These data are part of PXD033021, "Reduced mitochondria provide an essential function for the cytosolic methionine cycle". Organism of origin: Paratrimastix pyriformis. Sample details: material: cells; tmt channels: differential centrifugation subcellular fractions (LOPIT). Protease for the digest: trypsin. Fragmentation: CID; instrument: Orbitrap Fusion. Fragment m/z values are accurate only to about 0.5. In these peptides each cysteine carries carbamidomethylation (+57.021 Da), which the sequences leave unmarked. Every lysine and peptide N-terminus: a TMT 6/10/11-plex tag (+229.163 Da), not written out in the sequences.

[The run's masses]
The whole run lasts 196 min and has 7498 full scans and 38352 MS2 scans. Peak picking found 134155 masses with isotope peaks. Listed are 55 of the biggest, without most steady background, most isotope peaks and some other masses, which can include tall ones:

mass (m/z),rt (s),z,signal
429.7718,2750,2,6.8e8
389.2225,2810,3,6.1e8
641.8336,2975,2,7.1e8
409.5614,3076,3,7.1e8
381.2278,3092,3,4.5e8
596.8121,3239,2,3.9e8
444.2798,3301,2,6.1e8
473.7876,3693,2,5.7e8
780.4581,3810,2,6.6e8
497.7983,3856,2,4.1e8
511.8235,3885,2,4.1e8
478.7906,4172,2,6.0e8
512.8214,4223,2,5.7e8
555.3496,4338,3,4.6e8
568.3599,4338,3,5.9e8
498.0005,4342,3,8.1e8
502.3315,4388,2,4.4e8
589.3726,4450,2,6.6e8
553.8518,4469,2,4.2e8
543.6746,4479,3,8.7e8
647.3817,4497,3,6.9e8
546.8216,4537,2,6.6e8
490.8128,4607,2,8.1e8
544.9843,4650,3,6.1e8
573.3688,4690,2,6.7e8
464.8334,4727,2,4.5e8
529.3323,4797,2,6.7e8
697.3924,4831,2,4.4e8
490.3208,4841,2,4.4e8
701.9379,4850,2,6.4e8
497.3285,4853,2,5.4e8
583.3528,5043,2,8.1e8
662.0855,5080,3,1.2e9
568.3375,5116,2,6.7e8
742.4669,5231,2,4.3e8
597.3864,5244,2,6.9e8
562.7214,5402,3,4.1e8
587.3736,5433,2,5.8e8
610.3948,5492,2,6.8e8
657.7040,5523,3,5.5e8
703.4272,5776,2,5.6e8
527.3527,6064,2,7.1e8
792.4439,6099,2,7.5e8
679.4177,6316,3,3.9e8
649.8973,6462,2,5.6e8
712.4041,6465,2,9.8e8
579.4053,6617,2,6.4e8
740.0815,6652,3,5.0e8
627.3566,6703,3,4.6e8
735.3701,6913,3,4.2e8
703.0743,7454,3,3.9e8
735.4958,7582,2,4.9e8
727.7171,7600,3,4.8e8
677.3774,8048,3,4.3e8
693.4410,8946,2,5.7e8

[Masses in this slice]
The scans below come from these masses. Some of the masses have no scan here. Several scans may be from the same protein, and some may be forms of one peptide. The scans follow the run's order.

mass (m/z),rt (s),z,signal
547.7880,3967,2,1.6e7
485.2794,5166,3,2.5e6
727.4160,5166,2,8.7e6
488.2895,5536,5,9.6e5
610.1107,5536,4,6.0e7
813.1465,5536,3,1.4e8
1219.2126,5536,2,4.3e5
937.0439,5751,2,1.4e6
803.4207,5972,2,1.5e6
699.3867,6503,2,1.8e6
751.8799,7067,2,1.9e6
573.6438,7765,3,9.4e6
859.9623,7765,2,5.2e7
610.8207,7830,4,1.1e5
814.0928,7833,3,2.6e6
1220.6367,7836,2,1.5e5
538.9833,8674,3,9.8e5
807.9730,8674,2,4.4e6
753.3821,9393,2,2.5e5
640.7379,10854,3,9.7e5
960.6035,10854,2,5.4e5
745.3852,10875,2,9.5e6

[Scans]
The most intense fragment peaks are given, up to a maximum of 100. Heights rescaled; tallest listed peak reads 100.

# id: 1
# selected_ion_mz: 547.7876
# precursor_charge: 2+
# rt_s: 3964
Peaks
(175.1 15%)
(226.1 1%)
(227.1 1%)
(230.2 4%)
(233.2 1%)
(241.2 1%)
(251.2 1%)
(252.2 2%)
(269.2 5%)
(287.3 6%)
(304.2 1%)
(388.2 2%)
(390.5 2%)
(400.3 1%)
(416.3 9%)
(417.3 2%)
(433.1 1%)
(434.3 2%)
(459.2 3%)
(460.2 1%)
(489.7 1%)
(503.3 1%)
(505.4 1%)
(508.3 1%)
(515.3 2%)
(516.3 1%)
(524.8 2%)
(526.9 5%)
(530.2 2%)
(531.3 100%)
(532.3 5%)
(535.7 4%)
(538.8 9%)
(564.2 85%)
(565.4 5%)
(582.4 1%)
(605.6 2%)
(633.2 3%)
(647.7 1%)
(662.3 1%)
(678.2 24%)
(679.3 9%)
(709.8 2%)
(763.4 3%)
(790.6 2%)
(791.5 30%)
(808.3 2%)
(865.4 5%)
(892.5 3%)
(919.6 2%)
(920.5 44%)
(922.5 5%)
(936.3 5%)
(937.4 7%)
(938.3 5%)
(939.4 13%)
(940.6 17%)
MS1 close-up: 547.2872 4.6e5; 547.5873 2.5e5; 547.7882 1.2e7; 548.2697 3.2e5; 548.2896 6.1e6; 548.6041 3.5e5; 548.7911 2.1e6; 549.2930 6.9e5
Identified fragments:
y(1) 175.1
b(1) 287.3
b(2) 416.3
b(3) 531.3
b(3) iso1 532.3
precursor-H2O²⁺ 538.8
y(4) 564.2
b(4) 678.2
y(5) 679.3
a(5) 763.4
b(5) 791.5
a(6) 892.5
b(6) 920.5
First choice: GEDFIER (confident, 99%)
Protein: Elongation factor 2 (PAPYR_8680, A0ABQ8UCI6)

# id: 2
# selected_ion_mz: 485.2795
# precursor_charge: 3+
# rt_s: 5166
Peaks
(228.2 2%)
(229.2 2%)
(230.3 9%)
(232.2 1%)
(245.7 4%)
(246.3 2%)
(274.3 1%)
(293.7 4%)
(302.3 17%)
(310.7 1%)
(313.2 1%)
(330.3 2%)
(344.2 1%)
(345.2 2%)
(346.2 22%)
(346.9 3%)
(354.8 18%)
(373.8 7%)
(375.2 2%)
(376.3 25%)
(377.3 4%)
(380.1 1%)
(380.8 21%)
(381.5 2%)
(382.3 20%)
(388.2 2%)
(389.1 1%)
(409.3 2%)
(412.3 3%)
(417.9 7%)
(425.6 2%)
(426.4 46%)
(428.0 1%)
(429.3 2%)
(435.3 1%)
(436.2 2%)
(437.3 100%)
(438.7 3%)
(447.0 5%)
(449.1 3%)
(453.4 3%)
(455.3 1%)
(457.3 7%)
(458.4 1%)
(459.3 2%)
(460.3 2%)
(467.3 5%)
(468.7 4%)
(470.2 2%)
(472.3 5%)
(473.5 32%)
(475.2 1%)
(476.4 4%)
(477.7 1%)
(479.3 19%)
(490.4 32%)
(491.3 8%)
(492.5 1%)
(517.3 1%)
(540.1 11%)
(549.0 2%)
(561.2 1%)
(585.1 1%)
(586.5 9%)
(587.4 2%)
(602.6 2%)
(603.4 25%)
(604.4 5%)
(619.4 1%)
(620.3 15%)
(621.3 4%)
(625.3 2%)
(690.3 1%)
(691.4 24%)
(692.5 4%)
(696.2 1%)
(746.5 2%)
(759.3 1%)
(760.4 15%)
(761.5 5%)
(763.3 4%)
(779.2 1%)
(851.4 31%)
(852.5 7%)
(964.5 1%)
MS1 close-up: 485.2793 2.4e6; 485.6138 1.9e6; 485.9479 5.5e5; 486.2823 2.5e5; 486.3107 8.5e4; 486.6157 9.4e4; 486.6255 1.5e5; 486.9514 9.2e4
Identified fragments:
y(2)²⁺ 245.7
b(5)²⁺ 346.2
y(1) 376.3
y(1) iso1 377.3
y(4)²⁺ 382.3
b(6)²⁺ 426.4
a(3) 429.3
b(3) 457.3
b(3) iso1 458.4
y(2)-H2O 472.3
precursor-H2O³⁺ 479.3
y(2) 490.4
y(2) iso1 491.3
b(8)²⁺ 540.1
y(3)-NH3 586.5
y(3)-NH3 iso1 587.4
y(3) 603.4
y(3) iso1 604.4
b(4) 620.3
b(4) iso1 621.3
b(5) 691.4
b(5) iso1 692.5
b(6) 851.4
b(6) iso1 852.5
First choice: GGIYACLNK (confident, 99%)
Protein: Elongation factor 2 (PAPYR_8680, A0ABQ8UCI6)

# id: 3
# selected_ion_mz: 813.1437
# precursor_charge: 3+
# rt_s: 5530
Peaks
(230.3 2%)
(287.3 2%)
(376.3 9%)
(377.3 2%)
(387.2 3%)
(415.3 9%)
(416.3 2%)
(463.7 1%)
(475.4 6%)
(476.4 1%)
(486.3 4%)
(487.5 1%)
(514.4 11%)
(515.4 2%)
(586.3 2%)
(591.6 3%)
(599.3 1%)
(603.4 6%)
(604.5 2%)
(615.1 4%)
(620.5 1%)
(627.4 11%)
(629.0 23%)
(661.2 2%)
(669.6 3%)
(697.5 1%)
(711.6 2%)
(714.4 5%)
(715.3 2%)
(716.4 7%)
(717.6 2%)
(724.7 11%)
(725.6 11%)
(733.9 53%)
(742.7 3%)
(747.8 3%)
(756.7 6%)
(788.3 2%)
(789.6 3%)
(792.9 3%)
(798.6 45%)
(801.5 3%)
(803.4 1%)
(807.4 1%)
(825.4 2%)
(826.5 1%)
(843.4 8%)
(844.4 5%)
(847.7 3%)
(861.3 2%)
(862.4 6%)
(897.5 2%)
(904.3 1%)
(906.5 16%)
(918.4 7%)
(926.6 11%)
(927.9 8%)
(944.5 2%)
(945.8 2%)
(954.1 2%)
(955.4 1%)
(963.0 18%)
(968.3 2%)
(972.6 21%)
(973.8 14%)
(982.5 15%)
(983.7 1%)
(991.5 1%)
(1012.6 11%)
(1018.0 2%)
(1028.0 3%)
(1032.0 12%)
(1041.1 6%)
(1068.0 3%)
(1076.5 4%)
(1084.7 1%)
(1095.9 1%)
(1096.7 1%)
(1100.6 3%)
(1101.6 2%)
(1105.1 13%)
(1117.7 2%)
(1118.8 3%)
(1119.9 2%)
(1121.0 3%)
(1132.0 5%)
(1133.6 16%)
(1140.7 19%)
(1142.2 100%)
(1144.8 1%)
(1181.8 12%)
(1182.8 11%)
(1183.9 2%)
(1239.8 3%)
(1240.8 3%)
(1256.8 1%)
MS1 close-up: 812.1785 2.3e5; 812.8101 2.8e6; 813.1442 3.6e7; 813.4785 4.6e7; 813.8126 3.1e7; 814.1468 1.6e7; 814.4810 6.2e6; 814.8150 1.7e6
Identified fragments:
b(1) 287.3
y(1) 376.3
y(1) iso1 377.3
a(2) 387.2
b(2) 415.3
b(2) iso1 416.3
y(2) 475.4
y(2) iso1 476.4
a(3) 486.3
b(3) 514.4
b(3) iso1 515.4
y(9)²⁺ 591.6
y(3) 603.4
y(3) iso1 604.5
b(4) 627.4
b(9)²⁺ 629.0
b(5) 714.4
b(5) iso1 715.3
y(11)-H2O²⁺ 724.7
y(11)²⁺ 733.9
b(6) 843.4
b(6) iso1 844.4
y(14)²⁺ 906.5
y(6) 926.6
a(7) 944.5
y(15)²⁺ 963.0
b(7) 972.6
b(7) iso1 973.8
b(16)²⁺ 982.5
b(17)²⁺ 1032.0
b(8) 1100.6
b(8) iso1 1101.6
y(9) 1181.8
y(9) iso1 1182.8
b(9) 1256.8
First choice: GQVISEEQRPGTPLLQVK (confident, 99%)
Protein: Elongation factor 2 (PAPYR_8680, A0ABQ8UCI6)

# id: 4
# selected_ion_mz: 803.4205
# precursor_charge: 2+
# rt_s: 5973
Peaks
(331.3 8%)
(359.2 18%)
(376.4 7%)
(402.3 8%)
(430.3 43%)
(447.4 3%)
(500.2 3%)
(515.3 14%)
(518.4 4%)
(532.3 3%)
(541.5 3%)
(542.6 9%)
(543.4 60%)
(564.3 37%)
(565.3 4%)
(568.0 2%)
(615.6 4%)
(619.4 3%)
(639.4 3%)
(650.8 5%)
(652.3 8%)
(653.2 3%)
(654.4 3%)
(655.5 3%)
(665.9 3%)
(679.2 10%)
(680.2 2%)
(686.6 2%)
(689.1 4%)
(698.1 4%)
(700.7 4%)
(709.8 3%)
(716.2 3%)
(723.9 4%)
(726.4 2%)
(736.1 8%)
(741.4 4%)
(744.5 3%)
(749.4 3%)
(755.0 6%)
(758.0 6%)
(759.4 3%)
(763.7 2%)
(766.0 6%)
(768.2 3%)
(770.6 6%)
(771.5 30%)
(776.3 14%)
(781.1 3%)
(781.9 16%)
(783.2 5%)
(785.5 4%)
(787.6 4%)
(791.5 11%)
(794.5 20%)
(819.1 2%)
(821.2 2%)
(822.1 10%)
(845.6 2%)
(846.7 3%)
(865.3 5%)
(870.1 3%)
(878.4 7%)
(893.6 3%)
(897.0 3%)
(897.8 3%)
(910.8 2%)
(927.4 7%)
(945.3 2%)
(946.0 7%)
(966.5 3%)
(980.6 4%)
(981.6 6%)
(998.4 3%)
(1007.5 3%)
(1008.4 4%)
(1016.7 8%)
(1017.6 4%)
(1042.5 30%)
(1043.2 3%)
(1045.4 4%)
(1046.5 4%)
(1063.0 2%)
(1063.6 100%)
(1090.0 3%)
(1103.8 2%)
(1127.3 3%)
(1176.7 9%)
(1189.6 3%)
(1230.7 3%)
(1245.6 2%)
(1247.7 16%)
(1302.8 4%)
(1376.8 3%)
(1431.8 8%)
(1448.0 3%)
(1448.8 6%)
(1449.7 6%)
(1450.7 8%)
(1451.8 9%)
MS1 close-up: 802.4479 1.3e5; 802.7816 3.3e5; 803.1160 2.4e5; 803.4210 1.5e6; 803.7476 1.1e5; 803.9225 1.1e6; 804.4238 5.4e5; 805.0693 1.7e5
Relative to scan 1, the neutral mass is about 511.27 Da heavier. Shared peaks include that scan's y(4) and y(5). Shifted by that mass: scan 1's b(2) to 927.4 (b(7) here), b(3) to 1042.5 (b(8) here), b(4) to 1189.6 (b(9) here), b(5) to 1302.8 (b(10) here), b(6) to 1431.8 (b(11) here).
Identified fragments:
a(1) 331.3
b(1) 359.2
a(2) 402.3
b(2) 430.3
a(3) 515.3
b(3) 543.4
y(4) 564.3
y(4) iso1 565.3
y(5) 679.2
y(5) iso1 680.2
b(5) 741.4
precursor-H2O²⁺ 794.5
b(7) 927.4
y(8) 966.5
b(8) 1042.5
y(9) 1063.6
y(10) 1176.7
b(9) 1189.6
y(11) 1247.7
b(10) 1302.8
b(11) 1431.8
First choice: EAIPTGEDFIER (confident, 99%)
Protein: Elongation factor 2 (PAPYR_8680, A0ABQ8UCI6)

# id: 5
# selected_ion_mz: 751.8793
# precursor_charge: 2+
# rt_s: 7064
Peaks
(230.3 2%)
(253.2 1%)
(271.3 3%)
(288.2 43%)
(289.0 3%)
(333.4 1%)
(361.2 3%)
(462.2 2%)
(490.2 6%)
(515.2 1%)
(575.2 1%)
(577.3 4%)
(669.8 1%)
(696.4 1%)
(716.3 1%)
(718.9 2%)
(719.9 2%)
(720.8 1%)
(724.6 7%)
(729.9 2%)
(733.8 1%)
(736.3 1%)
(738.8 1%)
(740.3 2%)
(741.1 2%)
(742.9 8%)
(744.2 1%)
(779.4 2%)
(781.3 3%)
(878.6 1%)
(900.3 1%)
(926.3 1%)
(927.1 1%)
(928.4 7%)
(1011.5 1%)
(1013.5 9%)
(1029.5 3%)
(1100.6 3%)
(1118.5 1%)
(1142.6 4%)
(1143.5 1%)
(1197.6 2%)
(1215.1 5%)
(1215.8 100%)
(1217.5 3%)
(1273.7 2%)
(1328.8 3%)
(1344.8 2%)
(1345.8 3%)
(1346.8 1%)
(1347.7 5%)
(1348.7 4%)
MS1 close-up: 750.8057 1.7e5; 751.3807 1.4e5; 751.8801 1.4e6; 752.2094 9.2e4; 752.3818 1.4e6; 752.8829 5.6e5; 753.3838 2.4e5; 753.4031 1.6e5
Identified fragments:
y(2)-NH3 271.3
y(2) 288.2
b(1) 361.2
b(2) 490.2
b(3) 577.3
b(4) 724.6
precursor-H2O²⁺ 742.9
y(7) 779.4
b(5) 781.3
b(6) 928.4
y(9) 1013.5
b(7) 1029.5
b(8) 1100.6
y(10) 1142.6
y(10) iso1 1143.5
b(9)-H2O 1197.6
b(9) 1215.8
b(10) 1328.8
First choice: MESFGFTADLR (confident, 99%)
Protein: Elongation factor 2 (PAPYR_8680, A0ABQ8UCI6)

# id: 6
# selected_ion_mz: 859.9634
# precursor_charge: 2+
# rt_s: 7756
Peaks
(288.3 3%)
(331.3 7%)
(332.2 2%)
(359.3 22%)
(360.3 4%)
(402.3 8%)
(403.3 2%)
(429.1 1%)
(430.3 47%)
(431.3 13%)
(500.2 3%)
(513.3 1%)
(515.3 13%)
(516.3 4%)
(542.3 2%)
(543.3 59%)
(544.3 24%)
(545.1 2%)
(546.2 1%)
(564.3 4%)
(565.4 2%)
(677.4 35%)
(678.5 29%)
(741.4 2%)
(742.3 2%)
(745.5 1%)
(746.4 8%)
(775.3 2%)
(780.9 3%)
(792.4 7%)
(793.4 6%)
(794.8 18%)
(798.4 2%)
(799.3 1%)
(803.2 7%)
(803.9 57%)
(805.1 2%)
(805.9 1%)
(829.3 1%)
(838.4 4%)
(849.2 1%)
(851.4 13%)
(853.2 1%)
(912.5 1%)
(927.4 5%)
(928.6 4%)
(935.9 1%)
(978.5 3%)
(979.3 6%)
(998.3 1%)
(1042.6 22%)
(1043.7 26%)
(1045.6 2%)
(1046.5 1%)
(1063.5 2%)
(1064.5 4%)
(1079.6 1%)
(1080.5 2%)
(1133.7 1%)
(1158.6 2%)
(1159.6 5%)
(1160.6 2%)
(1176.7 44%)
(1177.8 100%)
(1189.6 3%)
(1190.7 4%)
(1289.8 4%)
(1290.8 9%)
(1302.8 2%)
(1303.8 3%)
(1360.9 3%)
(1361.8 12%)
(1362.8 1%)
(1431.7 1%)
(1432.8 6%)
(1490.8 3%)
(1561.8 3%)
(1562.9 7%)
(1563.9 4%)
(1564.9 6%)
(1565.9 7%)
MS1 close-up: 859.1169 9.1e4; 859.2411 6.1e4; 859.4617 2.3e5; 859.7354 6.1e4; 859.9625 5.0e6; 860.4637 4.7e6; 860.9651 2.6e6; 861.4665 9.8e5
Relative to scan 4, this peptide measures about 113.09 Da heavier. The peaks in common include scan 4's b(1), b(2), b(3), b(7), b(8), b(9) and b(11). Shifted by that mass: scan 4's y(4) to 677.4 (y(5) here), y(5) to 792.4 (y(6) here), y(9) to 1176.7 (y(10) here), y(10) to 1289.8 (y(11) here), y(11) to 1360.9 (y(12) here).
Identified fragments:
y(2) 288.3
a(1) 331.3
b(1) 359.3
b(1) iso1 360.3
a(2) 402.3
b(2) 430.3
b(2) iso1 431.3
a(3) 515.3
b(3) 543.3
b(3) iso1 544.3
y(5) 677.4
y(6) 792.4
b(12)²⁺ 794.8
b(6) 798.4
b(6) iso1 799.3
b(7) 927.4
y(8) 978.5
b(8) 1042.6
y(10)-NH3 1159.6
y(10)-NH3 iso1 1160.6
y(10) 1176.7
b(9) 1189.6
y(11) 1289.8
y(12) 1360.9
b(11) 1431.7
First choice: EAIPTGEDFIERL (confident, 99%)
Protein: Elongation factor 2 (PAPYR_8680, A0ABQ8UCI6)

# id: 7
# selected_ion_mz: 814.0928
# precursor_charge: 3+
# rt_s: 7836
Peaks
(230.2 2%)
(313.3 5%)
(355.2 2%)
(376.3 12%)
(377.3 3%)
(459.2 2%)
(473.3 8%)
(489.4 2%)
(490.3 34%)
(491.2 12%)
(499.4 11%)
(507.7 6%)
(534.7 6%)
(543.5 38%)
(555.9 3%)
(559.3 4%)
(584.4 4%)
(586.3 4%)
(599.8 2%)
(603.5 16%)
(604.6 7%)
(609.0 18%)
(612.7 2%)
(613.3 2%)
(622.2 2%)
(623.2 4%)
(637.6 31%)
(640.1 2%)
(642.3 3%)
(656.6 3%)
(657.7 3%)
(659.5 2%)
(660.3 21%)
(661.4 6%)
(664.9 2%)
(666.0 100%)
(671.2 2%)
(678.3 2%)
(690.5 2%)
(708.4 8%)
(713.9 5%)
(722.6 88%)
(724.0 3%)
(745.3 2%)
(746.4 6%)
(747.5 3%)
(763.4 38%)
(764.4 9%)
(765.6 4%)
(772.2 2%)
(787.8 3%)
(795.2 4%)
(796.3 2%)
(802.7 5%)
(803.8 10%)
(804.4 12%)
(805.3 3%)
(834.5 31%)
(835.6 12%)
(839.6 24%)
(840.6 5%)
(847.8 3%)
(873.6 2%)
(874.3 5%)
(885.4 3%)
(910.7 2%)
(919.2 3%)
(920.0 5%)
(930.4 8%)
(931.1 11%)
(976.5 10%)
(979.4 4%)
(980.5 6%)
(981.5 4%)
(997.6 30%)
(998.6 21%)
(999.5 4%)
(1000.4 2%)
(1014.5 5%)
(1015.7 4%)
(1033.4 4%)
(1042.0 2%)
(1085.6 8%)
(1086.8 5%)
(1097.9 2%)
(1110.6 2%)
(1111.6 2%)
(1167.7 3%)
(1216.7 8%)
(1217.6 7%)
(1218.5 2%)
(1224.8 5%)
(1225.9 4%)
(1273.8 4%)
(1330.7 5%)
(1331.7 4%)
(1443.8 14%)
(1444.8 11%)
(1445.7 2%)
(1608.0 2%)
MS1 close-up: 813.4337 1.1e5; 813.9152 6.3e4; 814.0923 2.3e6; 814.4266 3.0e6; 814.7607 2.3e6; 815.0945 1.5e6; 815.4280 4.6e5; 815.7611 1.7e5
Compared with scan 2, this peptide measures about 986.44 Da heavier. Shared peaks include that scan's y(1), y(2) and y(3). Moved by the same mass, divided by the ion's charge: scan 2's b(3) to 1443.8 (b(12) here), b(5)²⁺ to 839.6 (b(14)²⁺ here).
Identified fragments:
y(1) 376.3
y(1) iso1 377.3
y(2)-NH3 473.3
y(2) 490.3
y(2) iso1 491.2
y(6)²⁺ 499.4
b(8)²⁺ 543.5
y(7)²⁺ 555.9
y(8)²⁺ 584.4
b(9)-H2O²⁺ 599.8
y(3) 603.5
y(3) iso1 604.6
b(9)²⁺ 609.0
b(10)²⁺ 637.6
b(4) 660.3
b(4) iso1 661.4
b(11)²⁺ 666.0
y(10)²⁺ 678.3
b(12)²⁺ 722.6
y(4)-NH3 746.4
y(4)-NH3 iso1 747.5
y(4) 763.4
y(4) iso1 764.4
b(13)²⁺ 804.4
y(5) 834.5
y(5) iso1 835.6
b(14)²⁺ 839.6
y(6)-NH3 980.5
y(6)-NH3 iso1 981.5
y(6) 997.6
y(6) iso1 998.6
b(7) 1014.5
b(8) 1085.6
b(8) iso1 1086.8
y(7) 1110.6
y(7) iso1 1111.6
y(8) 1167.7
b(9) 1216.7
b(9) iso1 1217.6
y(9) 1224.8
y(9) iso1 1225.9
b(10) 1273.8
b(11) 1330.7
b(11) iso1 1331.7
b(12) 1443.8
b(12) iso1 1444.8
First choice: DITTPQEAMGGIYACLNK (confident, 99%)
Protein: Elongation factor 2 (PAPYR_8680, A0ABQ8UCI6)

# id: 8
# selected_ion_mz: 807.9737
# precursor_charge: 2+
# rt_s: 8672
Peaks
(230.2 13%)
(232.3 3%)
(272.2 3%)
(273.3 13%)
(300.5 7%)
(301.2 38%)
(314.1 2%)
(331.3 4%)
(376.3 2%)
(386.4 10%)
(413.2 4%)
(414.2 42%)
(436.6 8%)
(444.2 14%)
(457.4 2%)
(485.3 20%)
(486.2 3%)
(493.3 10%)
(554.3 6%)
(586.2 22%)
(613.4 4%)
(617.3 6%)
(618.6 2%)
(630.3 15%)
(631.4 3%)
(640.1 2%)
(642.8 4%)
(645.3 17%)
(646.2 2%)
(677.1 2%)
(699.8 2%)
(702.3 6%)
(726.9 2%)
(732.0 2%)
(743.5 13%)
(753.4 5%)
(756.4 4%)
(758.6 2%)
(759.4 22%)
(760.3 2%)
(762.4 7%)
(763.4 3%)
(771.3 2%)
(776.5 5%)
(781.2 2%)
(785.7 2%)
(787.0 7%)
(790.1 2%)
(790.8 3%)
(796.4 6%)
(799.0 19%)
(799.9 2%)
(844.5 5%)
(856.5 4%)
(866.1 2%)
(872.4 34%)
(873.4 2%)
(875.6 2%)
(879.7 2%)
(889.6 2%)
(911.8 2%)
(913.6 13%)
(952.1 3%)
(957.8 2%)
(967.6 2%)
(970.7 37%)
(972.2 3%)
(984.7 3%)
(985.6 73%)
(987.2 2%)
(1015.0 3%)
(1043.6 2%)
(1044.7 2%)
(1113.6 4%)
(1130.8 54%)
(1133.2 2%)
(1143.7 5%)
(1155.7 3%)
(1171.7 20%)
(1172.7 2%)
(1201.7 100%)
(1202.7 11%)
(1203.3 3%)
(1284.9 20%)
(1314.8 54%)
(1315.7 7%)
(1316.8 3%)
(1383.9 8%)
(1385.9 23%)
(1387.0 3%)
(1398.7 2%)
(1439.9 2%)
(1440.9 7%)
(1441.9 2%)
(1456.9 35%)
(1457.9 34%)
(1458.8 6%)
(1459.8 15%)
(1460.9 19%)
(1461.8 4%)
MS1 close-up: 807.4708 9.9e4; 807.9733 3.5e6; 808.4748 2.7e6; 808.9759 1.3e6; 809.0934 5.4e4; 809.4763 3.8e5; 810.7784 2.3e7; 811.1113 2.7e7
Identified fragments:
y(2) 232.3
a(1) 273.3
b(1) 301.2
y(3)-NH3 314.1
y(3) 331.3
a(2) 386.4
b(2) 414.2
y(4) 444.2
b(3) 485.3
b(3) iso1 486.2
y(5)-NH3 613.4
a(4) 617.3
y(5) 630.3
y(5) iso1 631.4
b(4) 645.3
b(4) iso1 646.2
y(6) 743.5
b(6) 759.4
b(6) iso1 760.3
precursor-H2O²⁺ 799.0
a(7) 844.5
y(7) 856.5
b(7) 872.4
b(7) iso1 873.4
y(8) 913.6
b(8)-H2O 967.6
y(9) 970.7
b(8) 985.6
y(10)-NH3 1113.6
y(10) 1130.8
a(9) 1143.7
b(9) 1171.7
b(9) iso1 1172.7
y(11) 1201.7
y(11) iso1 1202.7
b(10) 1284.9
y(12) 1314.8
y(12) iso1 1315.7
b(11) 1383.9
b(12) 1440.9
b(12) iso1 1441.9
First choice: AIACGGLLWLVGR (confident, 99%)
Protein: TLC domain-containing protein (PAPYR_2632, A0ABQ8UPS5)

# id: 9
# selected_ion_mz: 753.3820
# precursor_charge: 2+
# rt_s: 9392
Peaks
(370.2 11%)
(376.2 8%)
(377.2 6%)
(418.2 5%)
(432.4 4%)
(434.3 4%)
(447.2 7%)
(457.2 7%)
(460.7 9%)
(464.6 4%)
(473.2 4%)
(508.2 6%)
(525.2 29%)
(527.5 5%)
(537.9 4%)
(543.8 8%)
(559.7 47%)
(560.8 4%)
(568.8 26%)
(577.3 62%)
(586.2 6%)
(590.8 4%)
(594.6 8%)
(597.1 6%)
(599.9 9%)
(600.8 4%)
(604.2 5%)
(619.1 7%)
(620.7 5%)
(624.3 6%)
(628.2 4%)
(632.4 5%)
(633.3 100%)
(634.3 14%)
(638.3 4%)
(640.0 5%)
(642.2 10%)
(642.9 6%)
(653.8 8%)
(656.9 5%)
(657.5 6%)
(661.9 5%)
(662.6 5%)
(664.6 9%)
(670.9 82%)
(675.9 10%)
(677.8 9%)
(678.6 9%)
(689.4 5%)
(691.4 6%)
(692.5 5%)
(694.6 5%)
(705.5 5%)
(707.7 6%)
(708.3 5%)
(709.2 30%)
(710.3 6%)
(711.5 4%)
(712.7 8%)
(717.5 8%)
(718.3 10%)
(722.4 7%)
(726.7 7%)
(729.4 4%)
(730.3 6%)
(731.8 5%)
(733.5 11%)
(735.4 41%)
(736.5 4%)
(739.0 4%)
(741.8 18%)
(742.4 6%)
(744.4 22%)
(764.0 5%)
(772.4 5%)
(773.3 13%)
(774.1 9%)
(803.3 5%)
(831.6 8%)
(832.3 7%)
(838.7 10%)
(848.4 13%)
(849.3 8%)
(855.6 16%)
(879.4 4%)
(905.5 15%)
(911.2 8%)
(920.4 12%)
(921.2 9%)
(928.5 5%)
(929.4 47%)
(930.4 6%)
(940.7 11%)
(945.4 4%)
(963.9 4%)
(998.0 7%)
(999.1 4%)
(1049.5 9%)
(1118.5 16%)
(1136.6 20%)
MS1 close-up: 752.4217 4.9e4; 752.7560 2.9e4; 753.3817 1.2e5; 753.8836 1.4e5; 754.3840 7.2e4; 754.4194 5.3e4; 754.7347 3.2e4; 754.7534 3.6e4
Identified fragments:
y(3) 370.2
y(4) 457.2
b(3) 577.3
y(5) 586.2
y(6) 733.5
precursor-H2O²⁺ 744.4
b(5) 773.3
y(7) 832.3
b(6) 920.4
y(8) 929.4
y(8) iso1 930.4
b(7) 1049.5
b(8)-H2O 1118.5
b(8) 1136.6
First choice: AYLPVM[+15.9949]ESFGF (confident, 99%)
Protein: Elongation factor 2 (PAPYR_8680, A0ABQ8UCI6)

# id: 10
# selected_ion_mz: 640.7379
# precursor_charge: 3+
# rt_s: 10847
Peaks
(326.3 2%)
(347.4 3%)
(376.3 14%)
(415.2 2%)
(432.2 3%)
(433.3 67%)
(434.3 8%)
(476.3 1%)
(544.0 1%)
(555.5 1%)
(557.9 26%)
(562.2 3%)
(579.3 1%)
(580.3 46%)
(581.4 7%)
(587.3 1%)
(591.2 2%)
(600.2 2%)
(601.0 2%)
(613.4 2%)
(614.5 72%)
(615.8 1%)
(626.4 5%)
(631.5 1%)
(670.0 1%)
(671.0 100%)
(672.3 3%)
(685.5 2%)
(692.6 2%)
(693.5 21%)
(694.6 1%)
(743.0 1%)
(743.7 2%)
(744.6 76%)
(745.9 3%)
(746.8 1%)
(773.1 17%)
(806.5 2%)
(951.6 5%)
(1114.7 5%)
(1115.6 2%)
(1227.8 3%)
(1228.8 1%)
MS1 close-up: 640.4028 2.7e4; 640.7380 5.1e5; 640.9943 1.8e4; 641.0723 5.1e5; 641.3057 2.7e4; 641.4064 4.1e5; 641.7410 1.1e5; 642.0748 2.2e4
Identified fragments:
y(4)²⁺ 347.4
y(1) 376.3
y(2) 433.3
y(2) iso1 434.3
b(8)²⁺ 557.9
y(3) 580.3
y(3) iso1 581.4
b(9)²⁺ 614.5
b(4) 626.4
b(10)²⁺ 671.0
y(4) 693.5
y(4) iso1 694.6
b(11)²⁺ 744.6
b(12)²⁺ 773.1
b(7) 951.6
b(8) 1114.7
b(8) iso1 1115.6
b(9) 1227.8
b(9) iso1 1228.8
First choice: LVIAPLDYIIFGK (confident, 99%)
Protein: TLC domain-containing protein (PAPYR_2632, A0ABQ8UPS5)

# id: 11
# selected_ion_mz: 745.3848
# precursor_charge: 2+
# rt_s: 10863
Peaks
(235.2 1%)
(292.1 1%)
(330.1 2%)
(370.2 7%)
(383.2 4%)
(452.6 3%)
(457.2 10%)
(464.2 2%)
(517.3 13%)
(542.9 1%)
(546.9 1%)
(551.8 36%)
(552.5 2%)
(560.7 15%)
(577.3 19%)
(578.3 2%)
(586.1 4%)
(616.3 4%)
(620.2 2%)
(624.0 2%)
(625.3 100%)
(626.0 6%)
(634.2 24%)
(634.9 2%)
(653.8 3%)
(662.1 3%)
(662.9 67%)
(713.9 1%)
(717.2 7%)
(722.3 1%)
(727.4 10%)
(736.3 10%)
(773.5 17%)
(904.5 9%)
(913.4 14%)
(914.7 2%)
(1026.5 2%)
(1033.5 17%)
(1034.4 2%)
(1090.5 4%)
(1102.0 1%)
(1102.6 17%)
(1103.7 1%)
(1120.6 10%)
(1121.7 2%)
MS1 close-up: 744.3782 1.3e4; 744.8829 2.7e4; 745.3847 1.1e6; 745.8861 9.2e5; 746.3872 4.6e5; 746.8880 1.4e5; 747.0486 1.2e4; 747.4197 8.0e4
Relative to scan 9, this peptide measures about 15.99 Da lighter. Shared peaks include scan 9's b(3), b(5), y(3), y(4) and y(5). Shifted by that mass: scan 9's b(6) to 904.5, b(7) to 1033.5, b(8) to 1120.6, y(6) to 717.2, y(8) to 913.4.
Identified fragments:
y(3) 370.2
y(4) 457.2
b(2) 464.2
b(3) 577.3
b(3) iso1 578.3
y(5) 586.1
y(6) 717.2
precursor-H2O²⁺ 736.3
b(5) 773.5
b(6) 904.5
y(8) 913.4
y(9) 1026.5
b(7) 1033.5
b(7) iso1 1034.4
b(8)-H2O 1102.6
b(8)-H2O iso1 1103.7
b(8) 1120.6
b(8) iso1 1121.7
First choice: AYLPVMESFGF (confident, 99%)
Protein: Elongation factor 2 (PAPYR_8680, A0ABQ8UCI6)

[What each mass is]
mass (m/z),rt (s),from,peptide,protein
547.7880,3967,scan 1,GEDFIER,Elongation factor 2 (A0ABQ8UCI6)
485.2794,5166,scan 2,GGIYACLNK,Elongation factor 2 (A0ABQ8UCI6)
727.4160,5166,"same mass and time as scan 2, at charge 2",GGIYACLNK,Elongation factor 2 (A0ABQ8UCI6)
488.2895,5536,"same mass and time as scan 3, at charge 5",GQVISEEQRPGTPLLQVK,Elongation factor 2 (A0ABQ8UCI6)
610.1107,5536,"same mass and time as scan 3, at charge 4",GQVISEEQRPGTPLLQVK,Elongation factor 2 (A0ABQ8UCI6)
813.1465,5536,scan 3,GQVISEEQRPGTPLLQVK,Elongation factor 2 (A0ABQ8UCI6)
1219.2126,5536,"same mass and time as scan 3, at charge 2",GQVISEEQRPGTPLLQVK,Elongation factor 2 (A0ABQ8UCI6)
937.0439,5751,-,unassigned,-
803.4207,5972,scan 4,EAIPTGEDFIER,Elongation factor 2 (A0ABQ8UCI6)
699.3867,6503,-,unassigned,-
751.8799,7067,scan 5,MESFGFTADLR,Elongation factor 2 (A0ABQ8UCI6)
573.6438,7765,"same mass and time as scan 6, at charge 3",EAIPTGEDFIERL,Elongation factor 2 (A0ABQ8UCI6)
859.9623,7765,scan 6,EAIPTGEDFIERL,Elongation factor 2 (A0ABQ8UCI6)
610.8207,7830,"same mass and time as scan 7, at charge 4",DITTPQEAMGGIYACLNK,Elongation factor 2 (A0ABQ8UCI6)
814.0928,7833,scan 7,DITTPQEAMGGIYACLNK,Elongation factor 2 (A0ABQ8UCI6)
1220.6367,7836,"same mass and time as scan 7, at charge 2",DITTPQEAMGGIYACLNK,Elongation factor 2 (A0ABQ8UCI6)
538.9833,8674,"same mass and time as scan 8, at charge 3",AIACGGLLWLVGR,TLC domain-containing protein (A0ABQ8UPS5)
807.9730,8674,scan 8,AIACGGLLWLVGR,TLC domain-containing protein (A0ABQ8UPS5)
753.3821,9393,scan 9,AYLPVM[+15.9949]ESFGF,Elongation factor 2 (A0ABQ8UCI6)
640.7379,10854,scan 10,LVIAPLDYIIFGK,TLC domain-containing protein (A0ABQ8UPS5)
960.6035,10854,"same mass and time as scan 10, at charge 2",LVIAPLDYIIFGK,TLC domain-containing protein (A0ABQ8UPS5)
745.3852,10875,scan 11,AYLPVMESFGF,Elongation factor 2 (A0ABQ8UCI6)

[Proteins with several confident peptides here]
- Scans 1, 2, 3, 4, 5, 6, 7, 9 and 11: 8 peptides of Elongation factor 2 (PAPYR_8680, A0ABQ8UCI6). These scans cover residues 792-809, 812-845 and 890-902 of its 902 residues.
- Scans 8 and 10: 2 peptides of TLC domain-containing protein (PAPYR_2632, A0ABQ8UPS5). These scans cover residues 42-54 and 206-218 of its 270 residues.